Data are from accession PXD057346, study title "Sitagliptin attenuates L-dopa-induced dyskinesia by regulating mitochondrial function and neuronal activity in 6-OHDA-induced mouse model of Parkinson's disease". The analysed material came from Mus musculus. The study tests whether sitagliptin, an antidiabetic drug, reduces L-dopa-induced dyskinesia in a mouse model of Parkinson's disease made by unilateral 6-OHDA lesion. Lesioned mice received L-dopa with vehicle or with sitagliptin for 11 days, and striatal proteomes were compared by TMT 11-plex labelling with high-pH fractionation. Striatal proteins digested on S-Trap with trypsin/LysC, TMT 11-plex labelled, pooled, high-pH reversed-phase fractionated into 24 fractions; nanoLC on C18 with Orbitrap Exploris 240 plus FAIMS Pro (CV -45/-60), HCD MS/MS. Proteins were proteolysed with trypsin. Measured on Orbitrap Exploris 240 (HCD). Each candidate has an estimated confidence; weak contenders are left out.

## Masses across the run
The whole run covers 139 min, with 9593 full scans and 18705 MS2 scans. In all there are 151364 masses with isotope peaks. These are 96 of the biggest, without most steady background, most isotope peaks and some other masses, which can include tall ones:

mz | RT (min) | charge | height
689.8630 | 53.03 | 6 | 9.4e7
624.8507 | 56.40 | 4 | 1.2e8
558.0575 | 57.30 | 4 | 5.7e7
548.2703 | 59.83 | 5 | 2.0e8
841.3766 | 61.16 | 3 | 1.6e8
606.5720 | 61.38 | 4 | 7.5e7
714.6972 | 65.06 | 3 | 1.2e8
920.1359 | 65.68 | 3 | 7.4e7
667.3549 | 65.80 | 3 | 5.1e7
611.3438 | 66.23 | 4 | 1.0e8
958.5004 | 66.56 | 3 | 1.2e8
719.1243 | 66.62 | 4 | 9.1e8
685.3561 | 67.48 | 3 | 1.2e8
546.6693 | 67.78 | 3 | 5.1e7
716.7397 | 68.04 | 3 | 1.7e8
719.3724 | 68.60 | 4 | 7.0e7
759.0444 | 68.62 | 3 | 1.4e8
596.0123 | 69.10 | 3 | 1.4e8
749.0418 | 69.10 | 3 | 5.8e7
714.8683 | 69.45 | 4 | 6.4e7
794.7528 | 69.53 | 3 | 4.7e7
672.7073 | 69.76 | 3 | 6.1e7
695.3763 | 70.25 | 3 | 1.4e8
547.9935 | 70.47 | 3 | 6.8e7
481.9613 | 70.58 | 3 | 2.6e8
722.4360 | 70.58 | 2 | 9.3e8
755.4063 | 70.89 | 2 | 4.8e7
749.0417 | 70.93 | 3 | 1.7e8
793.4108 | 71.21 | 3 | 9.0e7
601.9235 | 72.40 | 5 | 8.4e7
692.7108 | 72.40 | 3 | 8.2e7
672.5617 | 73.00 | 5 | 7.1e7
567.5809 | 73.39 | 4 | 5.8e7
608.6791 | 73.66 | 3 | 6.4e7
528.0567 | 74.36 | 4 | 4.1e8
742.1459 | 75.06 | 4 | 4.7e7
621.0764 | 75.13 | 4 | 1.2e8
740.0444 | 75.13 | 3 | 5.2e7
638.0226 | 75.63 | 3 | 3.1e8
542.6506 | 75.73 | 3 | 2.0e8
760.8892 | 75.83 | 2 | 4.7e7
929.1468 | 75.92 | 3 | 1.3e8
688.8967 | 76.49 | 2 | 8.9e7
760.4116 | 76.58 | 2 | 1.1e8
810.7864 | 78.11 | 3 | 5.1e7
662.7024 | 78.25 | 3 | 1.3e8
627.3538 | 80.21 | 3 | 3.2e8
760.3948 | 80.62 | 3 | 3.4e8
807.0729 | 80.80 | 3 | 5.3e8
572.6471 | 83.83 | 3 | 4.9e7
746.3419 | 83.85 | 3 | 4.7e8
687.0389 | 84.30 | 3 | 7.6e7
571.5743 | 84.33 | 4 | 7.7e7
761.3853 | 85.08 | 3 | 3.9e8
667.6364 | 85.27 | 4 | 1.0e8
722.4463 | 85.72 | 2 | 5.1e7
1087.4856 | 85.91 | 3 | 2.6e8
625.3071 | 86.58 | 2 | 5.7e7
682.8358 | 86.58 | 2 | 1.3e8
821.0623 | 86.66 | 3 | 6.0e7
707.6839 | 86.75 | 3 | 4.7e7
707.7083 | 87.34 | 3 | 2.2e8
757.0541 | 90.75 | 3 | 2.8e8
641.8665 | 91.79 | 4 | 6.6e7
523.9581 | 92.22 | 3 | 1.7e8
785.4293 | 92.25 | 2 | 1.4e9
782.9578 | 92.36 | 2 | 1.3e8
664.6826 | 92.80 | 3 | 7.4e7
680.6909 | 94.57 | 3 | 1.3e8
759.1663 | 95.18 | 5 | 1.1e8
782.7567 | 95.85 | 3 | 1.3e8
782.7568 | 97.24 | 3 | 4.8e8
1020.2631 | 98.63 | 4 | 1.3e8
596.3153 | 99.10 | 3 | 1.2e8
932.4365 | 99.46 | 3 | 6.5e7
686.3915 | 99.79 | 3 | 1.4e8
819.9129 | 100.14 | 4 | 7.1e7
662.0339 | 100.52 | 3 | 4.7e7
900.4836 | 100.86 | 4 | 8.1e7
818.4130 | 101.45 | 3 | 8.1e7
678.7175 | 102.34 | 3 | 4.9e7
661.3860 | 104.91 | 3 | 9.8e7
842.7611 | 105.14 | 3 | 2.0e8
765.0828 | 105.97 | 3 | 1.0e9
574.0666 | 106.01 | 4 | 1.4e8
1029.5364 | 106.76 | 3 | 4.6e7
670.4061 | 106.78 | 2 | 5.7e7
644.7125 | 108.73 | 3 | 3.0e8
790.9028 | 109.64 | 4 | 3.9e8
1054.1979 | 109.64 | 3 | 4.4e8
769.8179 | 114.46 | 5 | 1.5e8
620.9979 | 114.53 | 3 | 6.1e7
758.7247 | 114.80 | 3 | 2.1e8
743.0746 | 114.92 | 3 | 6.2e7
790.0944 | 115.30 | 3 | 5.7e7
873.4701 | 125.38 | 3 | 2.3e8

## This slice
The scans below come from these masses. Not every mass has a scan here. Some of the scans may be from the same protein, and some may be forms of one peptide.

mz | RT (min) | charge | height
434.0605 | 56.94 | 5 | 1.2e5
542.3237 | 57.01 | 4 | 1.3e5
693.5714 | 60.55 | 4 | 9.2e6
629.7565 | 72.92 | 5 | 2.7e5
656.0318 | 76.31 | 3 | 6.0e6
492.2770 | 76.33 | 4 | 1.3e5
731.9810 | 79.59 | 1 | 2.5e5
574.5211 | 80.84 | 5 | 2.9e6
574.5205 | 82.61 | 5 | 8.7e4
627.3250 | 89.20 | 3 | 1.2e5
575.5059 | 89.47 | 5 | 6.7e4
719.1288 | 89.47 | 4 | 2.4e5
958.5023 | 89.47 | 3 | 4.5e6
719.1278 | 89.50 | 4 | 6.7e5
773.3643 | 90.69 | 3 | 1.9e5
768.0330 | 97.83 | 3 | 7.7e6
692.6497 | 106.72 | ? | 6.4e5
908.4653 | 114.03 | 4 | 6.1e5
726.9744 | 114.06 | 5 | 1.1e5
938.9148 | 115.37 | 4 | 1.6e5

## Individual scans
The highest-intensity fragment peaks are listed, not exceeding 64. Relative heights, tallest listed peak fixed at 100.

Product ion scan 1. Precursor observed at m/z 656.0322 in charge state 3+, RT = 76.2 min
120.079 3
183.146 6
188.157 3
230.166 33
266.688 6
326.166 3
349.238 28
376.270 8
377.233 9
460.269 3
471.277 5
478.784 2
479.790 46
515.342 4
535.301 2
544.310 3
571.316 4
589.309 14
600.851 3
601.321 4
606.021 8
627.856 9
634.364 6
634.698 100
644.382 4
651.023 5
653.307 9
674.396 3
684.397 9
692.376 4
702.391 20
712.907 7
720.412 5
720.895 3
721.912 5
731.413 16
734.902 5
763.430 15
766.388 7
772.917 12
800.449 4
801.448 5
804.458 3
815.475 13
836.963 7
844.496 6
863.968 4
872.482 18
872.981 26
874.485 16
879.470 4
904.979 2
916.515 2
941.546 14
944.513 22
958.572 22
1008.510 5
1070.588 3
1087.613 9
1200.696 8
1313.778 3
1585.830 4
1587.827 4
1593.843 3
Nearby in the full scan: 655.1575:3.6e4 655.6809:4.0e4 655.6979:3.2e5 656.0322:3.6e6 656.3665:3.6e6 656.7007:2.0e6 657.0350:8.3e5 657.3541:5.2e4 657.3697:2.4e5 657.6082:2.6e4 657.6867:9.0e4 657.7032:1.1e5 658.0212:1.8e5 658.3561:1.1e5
Marked peaks:
ion	m/z
Imm-F	120.079
tag ion	230.166
y2²⁺	266.688
a1	349.238
y1	376.270
b1	377.233
b2-CH4SO	460.269
y6-NH3²⁺	471.277
y6²⁺	479.790
y2-NH3	515.342
y7-H2O²⁺	535.301
y7²⁺	544.310
b3-CH4SO	589.309
y8²⁺	600.851
parent-CH4SO³⁺	634.698
y3-NH3	644.382
b3	653.307
b4-CH4SO	702.391
y10-H2O²⁺	712.907
y10²⁺	721.912
y4-NH3	731.413
b4	766.388
b5-CH4SO	815.475
y5-NH3	844.496
b5	879.470
y6-NH3	941.546
b6-CH4SO	944.513
y6	958.572
b6	1008.510
y7-NH3	1070.588
y7	1087.613
y8	1200.696
y9	1313.778
Best match: [+229.1629]-FM[+15.9949]ELLEPLSERK[+229.1629] - near certain, 99%
From: Spectrin beta chain, non-erythrocytic 1 (Sptbn1, Q62261)

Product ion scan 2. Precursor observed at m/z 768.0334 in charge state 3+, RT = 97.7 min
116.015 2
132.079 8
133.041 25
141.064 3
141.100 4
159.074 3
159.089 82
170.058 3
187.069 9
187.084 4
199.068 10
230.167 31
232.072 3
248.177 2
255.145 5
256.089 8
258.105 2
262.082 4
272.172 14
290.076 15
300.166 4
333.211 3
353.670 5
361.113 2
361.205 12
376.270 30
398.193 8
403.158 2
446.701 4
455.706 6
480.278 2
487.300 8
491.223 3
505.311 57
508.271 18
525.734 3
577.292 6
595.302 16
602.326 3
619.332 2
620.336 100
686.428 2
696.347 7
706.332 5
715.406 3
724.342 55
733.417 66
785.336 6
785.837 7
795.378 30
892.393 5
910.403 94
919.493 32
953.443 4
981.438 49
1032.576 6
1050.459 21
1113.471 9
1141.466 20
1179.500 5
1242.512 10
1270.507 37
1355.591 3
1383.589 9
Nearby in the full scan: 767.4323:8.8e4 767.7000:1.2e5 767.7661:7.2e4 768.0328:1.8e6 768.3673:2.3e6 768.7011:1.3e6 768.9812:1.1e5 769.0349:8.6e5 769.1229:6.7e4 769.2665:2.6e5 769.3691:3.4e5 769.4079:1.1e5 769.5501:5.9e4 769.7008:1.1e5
Marked peaks:
ion	m/z
Imm-C(cam)	133.041
internal AD-CO	159.074
Imm-W	159.089
internal AD	187.069
tag ion	230.167
internal AC[+57.0215]	232.072
internal ADA	258.105
internal C[+57.0215]E-CO	262.082
internal LW-CO	272.172
internal C[+57.0215]E	290.076
internal LW	300.166
a1	333.211
internal AC[+57.0215]E	361.113
b1	361.205
y1	376.270
internal C[+57.0215]EL	403.158
a2	480.278
y2-H2O	487.300
y2	505.311
b2	508.271
b3-H2O	577.292
b3	595.302
y3-H2O	602.326
y3	620.336
a4	696.347
b4-H2O	706.332
y4-H2O	715.406
b4	724.342
y4	733.417
b5	795.378
b6-H2O	892.393
b6	910.403
y5	919.493
a7	953.443
b7	981.438
y6	1032.576
a8	1113.471
b8	1141.466
a9	1242.512
b9	1270.507
a10	1355.591
b10	1383.589
Best match: [+229.1629]-MFSEADAC[+57.0215]ELWIDEK[+229.1629] - near certain, 99%
From: Spectrin beta chain, non-erythrocytic 1 (Sptbn1, Q62261)

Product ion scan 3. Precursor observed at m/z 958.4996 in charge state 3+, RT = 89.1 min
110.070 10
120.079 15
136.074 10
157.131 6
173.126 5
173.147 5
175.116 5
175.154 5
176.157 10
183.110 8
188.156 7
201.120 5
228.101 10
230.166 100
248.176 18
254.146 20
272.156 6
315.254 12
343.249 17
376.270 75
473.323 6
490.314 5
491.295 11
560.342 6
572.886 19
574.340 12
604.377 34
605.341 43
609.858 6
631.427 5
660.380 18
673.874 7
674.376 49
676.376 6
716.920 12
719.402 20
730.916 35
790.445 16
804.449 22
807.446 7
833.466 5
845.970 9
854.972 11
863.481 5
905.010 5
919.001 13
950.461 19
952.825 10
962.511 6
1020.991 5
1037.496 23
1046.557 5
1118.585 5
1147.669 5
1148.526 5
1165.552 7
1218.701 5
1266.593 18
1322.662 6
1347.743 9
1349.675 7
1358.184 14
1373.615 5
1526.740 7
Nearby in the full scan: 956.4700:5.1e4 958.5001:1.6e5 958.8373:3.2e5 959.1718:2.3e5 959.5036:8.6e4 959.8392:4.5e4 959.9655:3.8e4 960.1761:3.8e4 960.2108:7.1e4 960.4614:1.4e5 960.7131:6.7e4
Marked peaks:
ion	m/z
Imm-F	120.079
tag ion	230.166
a1	315.254
b1	343.249
y1	376.270
b2	490.314
y2	491.295
b6²⁺	574.340
y3	604.377
b3	605.341
b7²⁺	609.858
b8²⁺	674.376
b4	676.376
y4	719.402
b9²⁺	730.916
y5	790.445
b10²⁺	804.449
b11-H2O²⁺	845.970
b11²⁺	854.972
b12²⁺	919.001
y6	950.461
parent-NH3³⁺	952.825
b13²⁺	962.511
y7	1037.496
b6	1147.669
y8-NH3	1148.526
y8	1165.552
b7	1218.701
y9	1266.593
b8	1347.743
y11	1526.740
Best match: [+229.1629]-LFDANK[+229.1629]AELFTQSC[+57.0215]ADLDK[+229.1629] - near certain, 99%
From: Spectrin beta chain, non-erythrocytic 1 (Sptbn1, Q62261)

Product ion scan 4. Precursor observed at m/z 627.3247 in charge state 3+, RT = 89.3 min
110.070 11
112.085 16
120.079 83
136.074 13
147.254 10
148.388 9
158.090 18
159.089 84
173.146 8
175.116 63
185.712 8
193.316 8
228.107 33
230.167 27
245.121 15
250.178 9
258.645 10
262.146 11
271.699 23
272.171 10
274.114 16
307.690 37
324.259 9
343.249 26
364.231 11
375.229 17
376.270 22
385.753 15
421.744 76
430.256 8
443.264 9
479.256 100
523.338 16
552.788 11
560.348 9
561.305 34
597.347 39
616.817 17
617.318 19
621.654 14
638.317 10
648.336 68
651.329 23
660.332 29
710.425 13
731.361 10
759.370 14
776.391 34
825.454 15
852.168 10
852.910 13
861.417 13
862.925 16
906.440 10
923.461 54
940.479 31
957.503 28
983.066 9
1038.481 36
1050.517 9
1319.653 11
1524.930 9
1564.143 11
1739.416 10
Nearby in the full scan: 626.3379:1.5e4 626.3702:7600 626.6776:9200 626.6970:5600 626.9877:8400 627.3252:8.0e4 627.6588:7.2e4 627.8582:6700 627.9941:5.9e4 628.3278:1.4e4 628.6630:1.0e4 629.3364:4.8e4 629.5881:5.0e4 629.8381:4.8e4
Marked peaks:
ion	m/z
Imm-R-NH3	112.085
Imm-F	120.079
y1-NH3	158.090
Imm-W	159.089
y1	175.116
tag ion	230.167
y2-NH3	245.121
b2²⁺	250.178
y2	262.146
internal SW	274.114
b3²⁺	307.690
b1	343.249
b4²⁺	364.231
y3	375.229
b5²⁺	421.744
b6²⁺	479.256
b7²⁺	552.788
y4	561.305
b3-NH3	597.347
b8²⁺	616.817
b8²⁺ M+1	617.318
parent-NH3³⁺	621.654
y5	648.336
b9-H2O²⁺	651.329
b9²⁺	660.332
b4-NH3	710.425
y6-NH3	759.370
y6	776.391
b5-NH3	825.454
y7-NH3	906.440
y7	923.461
b6-NH3	940.479
b6	957.503
y8	1038.481
b9	1319.653
Best match: [+229.1629]-LRDLDDFQSWLSR - near certain, 99%
From: Spectrin beta chain, non-erythrocytic 1 (Sptbn1, Q62261)

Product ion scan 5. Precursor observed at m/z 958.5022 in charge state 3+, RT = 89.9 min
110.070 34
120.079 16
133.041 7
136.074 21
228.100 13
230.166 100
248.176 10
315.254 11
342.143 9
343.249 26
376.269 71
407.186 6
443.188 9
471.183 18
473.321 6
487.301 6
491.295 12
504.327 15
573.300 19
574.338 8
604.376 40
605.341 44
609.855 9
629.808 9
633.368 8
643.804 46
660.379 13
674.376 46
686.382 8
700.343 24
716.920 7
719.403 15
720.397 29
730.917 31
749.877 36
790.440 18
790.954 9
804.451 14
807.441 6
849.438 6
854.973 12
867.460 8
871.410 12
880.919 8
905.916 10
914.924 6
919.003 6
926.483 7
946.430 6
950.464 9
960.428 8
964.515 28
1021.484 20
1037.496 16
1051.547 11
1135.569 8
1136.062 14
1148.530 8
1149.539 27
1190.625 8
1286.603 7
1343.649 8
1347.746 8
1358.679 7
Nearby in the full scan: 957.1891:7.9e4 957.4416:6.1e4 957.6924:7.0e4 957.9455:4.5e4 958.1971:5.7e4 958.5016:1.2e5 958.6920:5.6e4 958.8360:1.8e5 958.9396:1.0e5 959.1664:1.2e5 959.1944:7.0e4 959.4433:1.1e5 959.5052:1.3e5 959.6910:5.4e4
The same precursor as scan 3. Shared peaks include scan 3's b12²⁺, y1, y2, y3, y4, y5, y6 and y7.
Marked peaks:
ion	m/z
Imm-F	120.079
Imm-C(cam)	133.041
tag ion	230.166
a1	315.254
b1	343.249
y1	376.269
y2	491.295
b6²⁺	574.338
y3	604.376
b3	605.341
b7²⁺	609.855
b8²⁺	674.376
y4	719.403
b9²⁺	730.917
y5	790.440
b10²⁺	804.451
b11²⁺	854.973
b12²⁺	919.003
y6	950.464
y7	1037.496
b16²⁺	1135.569
b16²⁺ M+1	1136.062
y8-NH3	1148.530
b8	1347.746
Best match: [+229.1629]-LFDANK[+229.1629]AELFTQSC[+57.0215]ADLDK[+229.1629] - near certain, 99%
From: Spectrin beta chain, non-erythrocytic 1 (Sptbn1, Q62261)

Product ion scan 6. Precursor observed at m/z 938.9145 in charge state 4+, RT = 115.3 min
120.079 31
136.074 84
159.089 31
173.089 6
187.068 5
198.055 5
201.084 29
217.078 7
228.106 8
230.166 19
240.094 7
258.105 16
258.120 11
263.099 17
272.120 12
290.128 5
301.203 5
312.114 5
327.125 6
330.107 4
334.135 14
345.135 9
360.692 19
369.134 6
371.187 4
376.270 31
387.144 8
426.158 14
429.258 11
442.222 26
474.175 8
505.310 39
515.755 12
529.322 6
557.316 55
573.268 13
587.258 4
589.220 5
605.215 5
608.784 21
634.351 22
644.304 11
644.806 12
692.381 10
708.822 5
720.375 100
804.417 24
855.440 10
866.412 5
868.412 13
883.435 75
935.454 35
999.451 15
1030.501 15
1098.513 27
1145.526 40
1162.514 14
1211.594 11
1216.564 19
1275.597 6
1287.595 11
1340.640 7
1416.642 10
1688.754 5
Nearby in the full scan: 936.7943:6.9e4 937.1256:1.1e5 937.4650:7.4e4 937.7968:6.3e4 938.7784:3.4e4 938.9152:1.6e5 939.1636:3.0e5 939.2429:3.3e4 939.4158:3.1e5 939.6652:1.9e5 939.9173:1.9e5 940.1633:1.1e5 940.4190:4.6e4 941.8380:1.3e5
Marked peaks:
ion	m/z
Imm-F	120.079
Imm-Y	136.074
Imm-W	159.089
internal AE-CO	173.089
internal DA	187.068
internal AE	201.084
internal SE	217.078
tag ion	230.166
internal EQ-H2O	240.094
internal EQ	258.105
internal AW	258.120
internal FD	263.099
internal AAE	272.120
b1	301.203
internal SEQ-H2O	327.125
internal FDA	334.135
internal SEQ	345.135
internal EQE-H2O	369.134
internal QEL	371.187
y1	376.270
internal EQE	387.144
internal YFD	426.158
b2	429.258
internal SEQE	474.175
y2	505.310
a3	529.322
b3	557.316
internal YYFD	589.220
y3	634.351
a4	692.381
b4	720.375
y5-CH4SO	804.417
a5	855.440
b5-NH3	866.412
y5	868.412
b5	883.435
y6-CH4SO	935.454
y6	999.451
b6	1030.501
y7-CH4SO	1098.513
b7	1145.526
y7	1162.514
y8-CH4SO	1211.594
b8	1216.564
y8	1275.597
b9	1287.595
y9-CH4SO	1340.640
b10	1416.642
Best match: [+229.1629]-AQQYYFDAAEAEAWMSEQELYMM[+15.9949]SEEK[+229.1629] - near certain, 98%
From: Spectrin beta chain, non-erythrocytic 1 (Sptbn1, Q62261)

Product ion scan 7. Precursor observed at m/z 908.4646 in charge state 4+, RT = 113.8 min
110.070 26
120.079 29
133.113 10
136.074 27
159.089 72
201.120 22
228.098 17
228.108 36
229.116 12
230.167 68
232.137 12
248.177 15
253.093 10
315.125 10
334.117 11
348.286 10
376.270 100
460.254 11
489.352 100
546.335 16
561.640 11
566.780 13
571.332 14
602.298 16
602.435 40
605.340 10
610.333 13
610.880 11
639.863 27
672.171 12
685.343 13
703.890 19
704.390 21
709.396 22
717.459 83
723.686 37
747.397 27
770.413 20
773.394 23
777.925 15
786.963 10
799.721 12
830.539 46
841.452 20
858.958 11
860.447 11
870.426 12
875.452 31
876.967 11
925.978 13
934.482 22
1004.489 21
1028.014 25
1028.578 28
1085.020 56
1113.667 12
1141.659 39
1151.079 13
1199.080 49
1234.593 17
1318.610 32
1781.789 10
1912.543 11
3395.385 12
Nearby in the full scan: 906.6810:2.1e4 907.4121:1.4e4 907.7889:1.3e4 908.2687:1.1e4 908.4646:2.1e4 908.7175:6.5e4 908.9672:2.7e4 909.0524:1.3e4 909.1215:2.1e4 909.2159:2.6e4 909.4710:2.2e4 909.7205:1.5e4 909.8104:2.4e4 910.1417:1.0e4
Marked peaks:
ion	m/z
Imm-H	110.070
Imm-F	120.079
Imm-W	159.089
internal SL	201.120
internal DI	229.116
tag ion	230.167
internal QAD	315.125
internal WM[+15.9949]	334.117
y1	376.270
y2	489.352
b8²⁺	571.332
y3	602.435
b9²⁺	639.863
b16³⁺	685.343
b10²⁺	703.890
b10²⁺ M+1	704.390
y4	717.459
b17³⁺	723.686
b19³⁺	799.721
y5	830.539
b12²⁺	841.452
b13²⁺	876.967
b14²⁺	934.482
b7	1028.578
b17²⁺	1085.020
a8	1113.667
b8	1141.659
b19²⁺	1199.080
b20²⁺	1234.593
Best match: [+229.1629]-RLEEASLLHQFQADADDIDAWM[+15.9949]LDILK[+229.1629] - near certain, 99%
From: Spectrin beta chain, non-erythrocytic 1 (Sptbn1, Q62261)

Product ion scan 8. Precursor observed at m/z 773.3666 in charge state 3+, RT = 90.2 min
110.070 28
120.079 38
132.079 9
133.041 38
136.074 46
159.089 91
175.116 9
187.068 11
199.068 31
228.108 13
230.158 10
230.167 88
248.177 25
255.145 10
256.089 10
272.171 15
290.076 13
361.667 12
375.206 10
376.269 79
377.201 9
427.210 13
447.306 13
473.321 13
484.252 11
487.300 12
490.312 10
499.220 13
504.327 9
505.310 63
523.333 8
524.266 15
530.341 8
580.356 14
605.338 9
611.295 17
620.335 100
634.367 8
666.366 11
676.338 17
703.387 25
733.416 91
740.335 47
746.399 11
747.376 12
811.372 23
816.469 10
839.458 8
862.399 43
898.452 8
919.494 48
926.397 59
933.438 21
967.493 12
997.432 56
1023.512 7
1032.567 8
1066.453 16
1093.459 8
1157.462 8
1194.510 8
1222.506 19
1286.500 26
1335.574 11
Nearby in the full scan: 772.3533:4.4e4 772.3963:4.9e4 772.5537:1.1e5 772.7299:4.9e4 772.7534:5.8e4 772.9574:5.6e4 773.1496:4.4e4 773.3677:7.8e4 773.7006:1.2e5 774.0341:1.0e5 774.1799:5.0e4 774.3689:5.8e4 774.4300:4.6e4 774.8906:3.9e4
Against scan 2, this peptide measures about 16.00 Da heavier. The peaks in common include that scan's y1, y2, y3, y4, y5 and y6. Shifted by that mass: scan 2's b1 to 377.201, b2 to 524.266, b3 to 611.295, b4 to 740.335, b5 to 811.372.
Marked peaks:
ion	m/z
Imm-F	120.079
Imm-C(cam)	133.041
Imm-W	159.089
internal AD	187.068
tag ion	230.167
internal C[+57.0215]E	290.076
y1	376.269
b1	377.201
y2-H2O	487.300
y2	505.310
b2	524.266
b3	611.295
y3	620.335
b4-CH4SO	676.338
y4	733.416
b4	740.335
b5-CH4SO	747.376
b5	811.372
b6-CH4SO	862.399
y5	919.494
b6	926.397
b7-CH4SO	933.438
b7	997.432
y6	1032.567
b8-CH4SO	1093.459
b8	1157.462
b9-CH4SO	1222.506
b9	1286.500
Best match: [+229.1629]-M[+15.9949]FSEADAC[+57.0215]ELWIDEK[+229.1629] - near certain, 99%
From: Spectrin beta chain, non-erythrocytic 1 (Sptbn1, Q62261)

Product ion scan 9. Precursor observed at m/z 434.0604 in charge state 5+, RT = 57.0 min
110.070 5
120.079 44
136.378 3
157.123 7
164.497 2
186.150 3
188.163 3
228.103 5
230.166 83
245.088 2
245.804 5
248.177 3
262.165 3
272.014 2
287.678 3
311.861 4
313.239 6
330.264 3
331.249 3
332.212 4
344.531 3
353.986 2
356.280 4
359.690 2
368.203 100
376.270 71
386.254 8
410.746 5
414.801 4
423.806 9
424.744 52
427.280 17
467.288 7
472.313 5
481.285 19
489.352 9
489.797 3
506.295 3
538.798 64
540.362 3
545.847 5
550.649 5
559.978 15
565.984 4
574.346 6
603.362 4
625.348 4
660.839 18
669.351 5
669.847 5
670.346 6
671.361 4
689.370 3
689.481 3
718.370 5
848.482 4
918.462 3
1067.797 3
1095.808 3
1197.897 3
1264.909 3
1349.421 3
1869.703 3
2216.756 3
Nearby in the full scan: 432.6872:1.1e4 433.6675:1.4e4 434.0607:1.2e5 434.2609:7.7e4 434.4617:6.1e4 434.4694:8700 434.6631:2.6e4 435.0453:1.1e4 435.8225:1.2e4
Marked peaks:
ion	m/z
Imm-H	110.070
Imm-F	120.079
tag ion	230.166
internal FD[-18.0106]	245.088
b4³⁺	245.804
b2²⁺	262.165
b4-NH3²⁺	359.690
b4²⁺	368.203
y1	376.270
y3²⁺	423.806
b5²⁺	424.744
y4²⁺	472.313
b6²⁺	481.285
y2	489.352
b2-NH3	506.295
b7²⁺	538.798
y5²⁺	545.847
b10³⁺	559.978
y6²⁺	603.362
b9²⁺	660.839
b4-NH3	718.370
b5	848.482
Best match: [+229.1629]-HRPDLIDFD[-18.0106]K[+229.1629]LK[+229.1629] - very likely, 90%
From: Spectrin beta chain, non-erythrocytic 1 (Sptbn1, Q62261) (or a close relative)

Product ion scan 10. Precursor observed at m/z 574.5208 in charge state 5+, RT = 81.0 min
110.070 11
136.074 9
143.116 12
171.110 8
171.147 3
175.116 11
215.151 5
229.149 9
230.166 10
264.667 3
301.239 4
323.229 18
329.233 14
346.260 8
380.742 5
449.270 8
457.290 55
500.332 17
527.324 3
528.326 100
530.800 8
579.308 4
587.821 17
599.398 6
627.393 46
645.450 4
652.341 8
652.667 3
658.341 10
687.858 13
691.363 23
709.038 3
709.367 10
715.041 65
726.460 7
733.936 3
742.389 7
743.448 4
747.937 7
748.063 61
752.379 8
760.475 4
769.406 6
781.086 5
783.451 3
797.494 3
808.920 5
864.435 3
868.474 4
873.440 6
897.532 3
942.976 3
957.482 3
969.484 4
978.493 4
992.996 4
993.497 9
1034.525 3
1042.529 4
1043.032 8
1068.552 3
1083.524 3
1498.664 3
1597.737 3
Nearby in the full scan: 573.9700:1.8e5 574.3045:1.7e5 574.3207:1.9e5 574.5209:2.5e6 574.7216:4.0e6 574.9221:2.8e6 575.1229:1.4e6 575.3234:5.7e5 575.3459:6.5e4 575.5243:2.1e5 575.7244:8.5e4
Marked peaks:
ion	m/z
Imm-H	110.070
Imm-Y	136.074
internal AV-CO	143.116
internal AV	171.110
y1	175.116
tag ion	230.166
a1	301.239
y3²⁺	323.229
b1	329.233
y4²⁺	380.742
y5²⁺	449.270
b2	457.290
a3	500.332
b3	528.326
y6²⁺	530.800
y7-NH3²⁺	579.308
y7²⁺	587.821
a4	599.398
b4	627.393
y3	645.450
y8²⁺	652.341
y14³⁺	658.341
y9²⁺	687.858
y15³⁺	691.363
y16³⁺	715.041
b5	726.460
y4-NH3	743.448
b12²⁺	747.937
y17³⁺	748.063
y10²⁺	752.379
y4	760.475
y18³⁺	781.086
b13²⁺	783.451
b6	797.494
y11²⁺	808.920
y12-H2O²⁺	864.435
y12²⁺	873.440
y5	897.532
y13-NH3²⁺	942.976
y14-NH3²⁺	978.493
Best match: [+229.1629]-VQAVVAVARELEAENYHDIK[+229.1629]R - near certain, 99%
From: Spectrin beta chain, non-erythrocytic 1 (Sptbn1, Q62261)

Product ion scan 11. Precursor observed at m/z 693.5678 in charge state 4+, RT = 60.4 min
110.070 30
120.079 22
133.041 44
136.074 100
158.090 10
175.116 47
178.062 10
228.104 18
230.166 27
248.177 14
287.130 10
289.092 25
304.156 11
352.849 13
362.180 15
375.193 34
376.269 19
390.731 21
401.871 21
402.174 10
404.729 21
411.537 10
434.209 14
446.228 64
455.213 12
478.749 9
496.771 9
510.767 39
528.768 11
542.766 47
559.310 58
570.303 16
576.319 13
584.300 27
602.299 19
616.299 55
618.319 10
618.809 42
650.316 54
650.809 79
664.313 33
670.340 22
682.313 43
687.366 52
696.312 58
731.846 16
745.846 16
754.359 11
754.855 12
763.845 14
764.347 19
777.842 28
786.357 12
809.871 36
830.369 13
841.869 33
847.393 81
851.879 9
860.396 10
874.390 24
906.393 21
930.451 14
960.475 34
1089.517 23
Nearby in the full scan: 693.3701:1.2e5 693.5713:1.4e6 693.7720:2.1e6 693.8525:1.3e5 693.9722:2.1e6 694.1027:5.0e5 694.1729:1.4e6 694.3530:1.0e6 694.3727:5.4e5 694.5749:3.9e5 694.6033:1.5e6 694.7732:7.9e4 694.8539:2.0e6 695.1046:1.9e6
Marked peaks:
ion	m/z
Imm-H	110.070
Imm-F	120.079
Imm-C(cam)	133.041
Imm-Y	136.074
y1-NH3	158.090
y1	175.116
tag ion	230.166
y2-NH3	287.130
internal C[+57.0215]Q	289.092
y2	304.156
b7³⁺	362.180
y3	375.193
internal LC[+57.0215]Q	402.174
b5²⁺	404.729
y4	446.228
b7²⁺	542.766
y5	559.310
b8²⁺	616.299
y6-NH3	670.340
y11-NH3²⁺	682.313
y6	687.366
b9²⁺	696.312
b10²⁺	777.842
y7-NH3	830.369
b11²⁺	841.869
y7	847.393
b12²⁺	906.393
y8	960.475
y9	1089.517
Best match: [+229.1629]-DRVAHM[+15.9949]EFC[+57.0215]YQELC[+57.0215]QLAAER - near certain, 99%
From: Spectrin beta chain, non-erythrocytic 1 (Sptbn1, Q62261)

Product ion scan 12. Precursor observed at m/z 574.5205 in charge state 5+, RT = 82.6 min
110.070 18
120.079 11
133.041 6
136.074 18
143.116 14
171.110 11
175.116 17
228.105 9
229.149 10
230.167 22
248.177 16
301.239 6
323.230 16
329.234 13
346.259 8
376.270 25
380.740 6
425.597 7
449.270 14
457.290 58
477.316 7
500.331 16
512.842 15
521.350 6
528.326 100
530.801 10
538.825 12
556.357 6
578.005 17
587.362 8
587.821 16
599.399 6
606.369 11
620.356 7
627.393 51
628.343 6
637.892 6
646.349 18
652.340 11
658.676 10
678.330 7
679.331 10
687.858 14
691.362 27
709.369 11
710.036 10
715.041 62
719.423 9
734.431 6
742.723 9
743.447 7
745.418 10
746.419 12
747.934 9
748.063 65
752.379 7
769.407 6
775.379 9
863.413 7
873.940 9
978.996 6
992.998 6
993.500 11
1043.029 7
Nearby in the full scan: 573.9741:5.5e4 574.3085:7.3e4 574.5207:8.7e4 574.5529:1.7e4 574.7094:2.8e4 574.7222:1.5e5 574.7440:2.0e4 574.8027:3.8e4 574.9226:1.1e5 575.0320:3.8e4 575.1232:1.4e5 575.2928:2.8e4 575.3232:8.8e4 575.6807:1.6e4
Same precursor as scan 10, but 2 min later. Shared peaks include scan 10's y6²⁺, y7²⁺, y8²⁺, y9²⁺, y10²⁺, y15³⁺, y16³⁺ and y17³⁺.
Marked peaks:
ion	m/z
Imm-H	110.070
Imm-Y	136.074
internal AV-CO	143.116
internal AV	171.110
y1	175.116
tag ion	230.167
a1	301.239
y3²⁺	323.230
b1	329.234
y4²⁺	380.740
y5²⁺	449.270
b2	457.290
a3	500.331
b3	528.326
y6²⁺	530.801
y7²⁺	587.821
a4	599.399
b4	627.393
y8²⁺	652.340
y9²⁺	687.858
y15³⁺	691.362
y16³⁺	715.041
y4-NH3	743.447
b12²⁺	747.934
y17³⁺	748.063
y10²⁺	752.379
Best match: [+229.1629]-VQAVVAVARELEAENYHDIK[+229.1629]R - near certain, 99%
From: Spectrin beta chain, non-erythrocytic 1 (Sptbn1, Q62261)
Probable second peptide in the scan: [+229.1629]-LSESVLSPPC[+57.0215]FVR, 3+, precursor 573.97. Ions: b4 646.349, y5 678.330, b5 745.418, y6 775.379

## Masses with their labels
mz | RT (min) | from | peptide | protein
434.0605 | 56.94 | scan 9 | [+229.1629]-HRPDLIDFD[-18.0106]K[+229.1629]LK[+229.1629] | Sptbn1 (or a close relative)
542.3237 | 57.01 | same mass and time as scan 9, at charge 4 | [+229.1629]-HRPDLIDFD[-18.0106]K[+229.1629]LK[+229.1629] | Sptbn1 (or a close relative)
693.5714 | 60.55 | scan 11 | [+229.1629]-DRVAHM[+15.9949]EFC[+57.0215]YQELC[+57.0215]QLAAER | Sptbn1
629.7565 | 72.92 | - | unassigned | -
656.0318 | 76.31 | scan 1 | [+229.1629]-FM[+15.9949]ELLEPLSERK[+229.1629] | Sptbn1
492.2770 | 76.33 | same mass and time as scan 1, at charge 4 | [+229.1629]-FM[+15.9949]ELLEPLSERK[+229.1629] | Sptbn1
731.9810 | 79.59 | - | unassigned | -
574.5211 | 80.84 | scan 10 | [+229.1629]-VQAVVAVARELEAENYHDIK[+229.1629]R | Sptbn1
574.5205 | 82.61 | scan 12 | [+229.1629]-VQAVVAVARELEAENYHDIK[+229.1629]R | Sptbn1
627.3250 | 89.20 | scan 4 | [+229.1629]-LRDLDDFQSWLSR | Sptbn1
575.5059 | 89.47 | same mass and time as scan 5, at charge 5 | [+229.1629]-LFDANK[+229.1629]AELFTQSC[+57.0215]ADLDK[+229.1629] | Sptbn1
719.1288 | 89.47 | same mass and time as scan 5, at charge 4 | [+229.1629]-LFDANK[+229.1629]AELFTQSC[+57.0215]ADLDK[+229.1629] | Sptbn1
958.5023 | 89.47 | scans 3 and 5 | [+229.1629]-LFDANK[+229.1629]AELFTQSC[+57.0215]ADLDK[+229.1629] | Sptbn1
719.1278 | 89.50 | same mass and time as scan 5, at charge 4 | [+229.1629]-LFDANK[+229.1629]AELFTQSC[+57.0215]ADLDK[+229.1629] | Sptbn1
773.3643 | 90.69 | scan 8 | [+229.1629]-M[+15.9949]FSEADAC[+57.0215]ELWIDEK[+229.1629] | Sptbn1
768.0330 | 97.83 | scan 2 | [+229.1629]-MFSEADAC[+57.0215]ELWIDEK[+229.1629] | Sptbn1
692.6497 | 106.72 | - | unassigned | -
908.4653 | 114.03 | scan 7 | [+229.1629]-RLEEASLLHQFQADADDIDAWM[+15.9949]LDILK[+229.1629] | Sptbn1
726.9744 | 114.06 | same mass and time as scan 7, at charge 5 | [+229.1629]-RLEEASLLHQFQADADDIDAWM[+15.9949]LDILK[+229.1629] | Sptbn1
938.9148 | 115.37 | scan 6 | [+229.1629]-AQQYYFDAAEAEAWMSEQELYMM[+15.9949]SEEK[+229.1629] | Sptbn1

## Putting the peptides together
- Scans 1, 2, 3, 4, 5, 6, 7, 8, 9, 10, 11 and 12: 9 peptides of Spectrin beta chain, non-erythrocytic 1 (Sptbn1, Q62261). These scans cover residues 215-226, 478-498, 611-630, 739-765, 854-868, 1068-1080, 1376-1394, 1467-1478 and 1594-1620 of its 2363 residues. 1 of the peptides could also come from a close relative.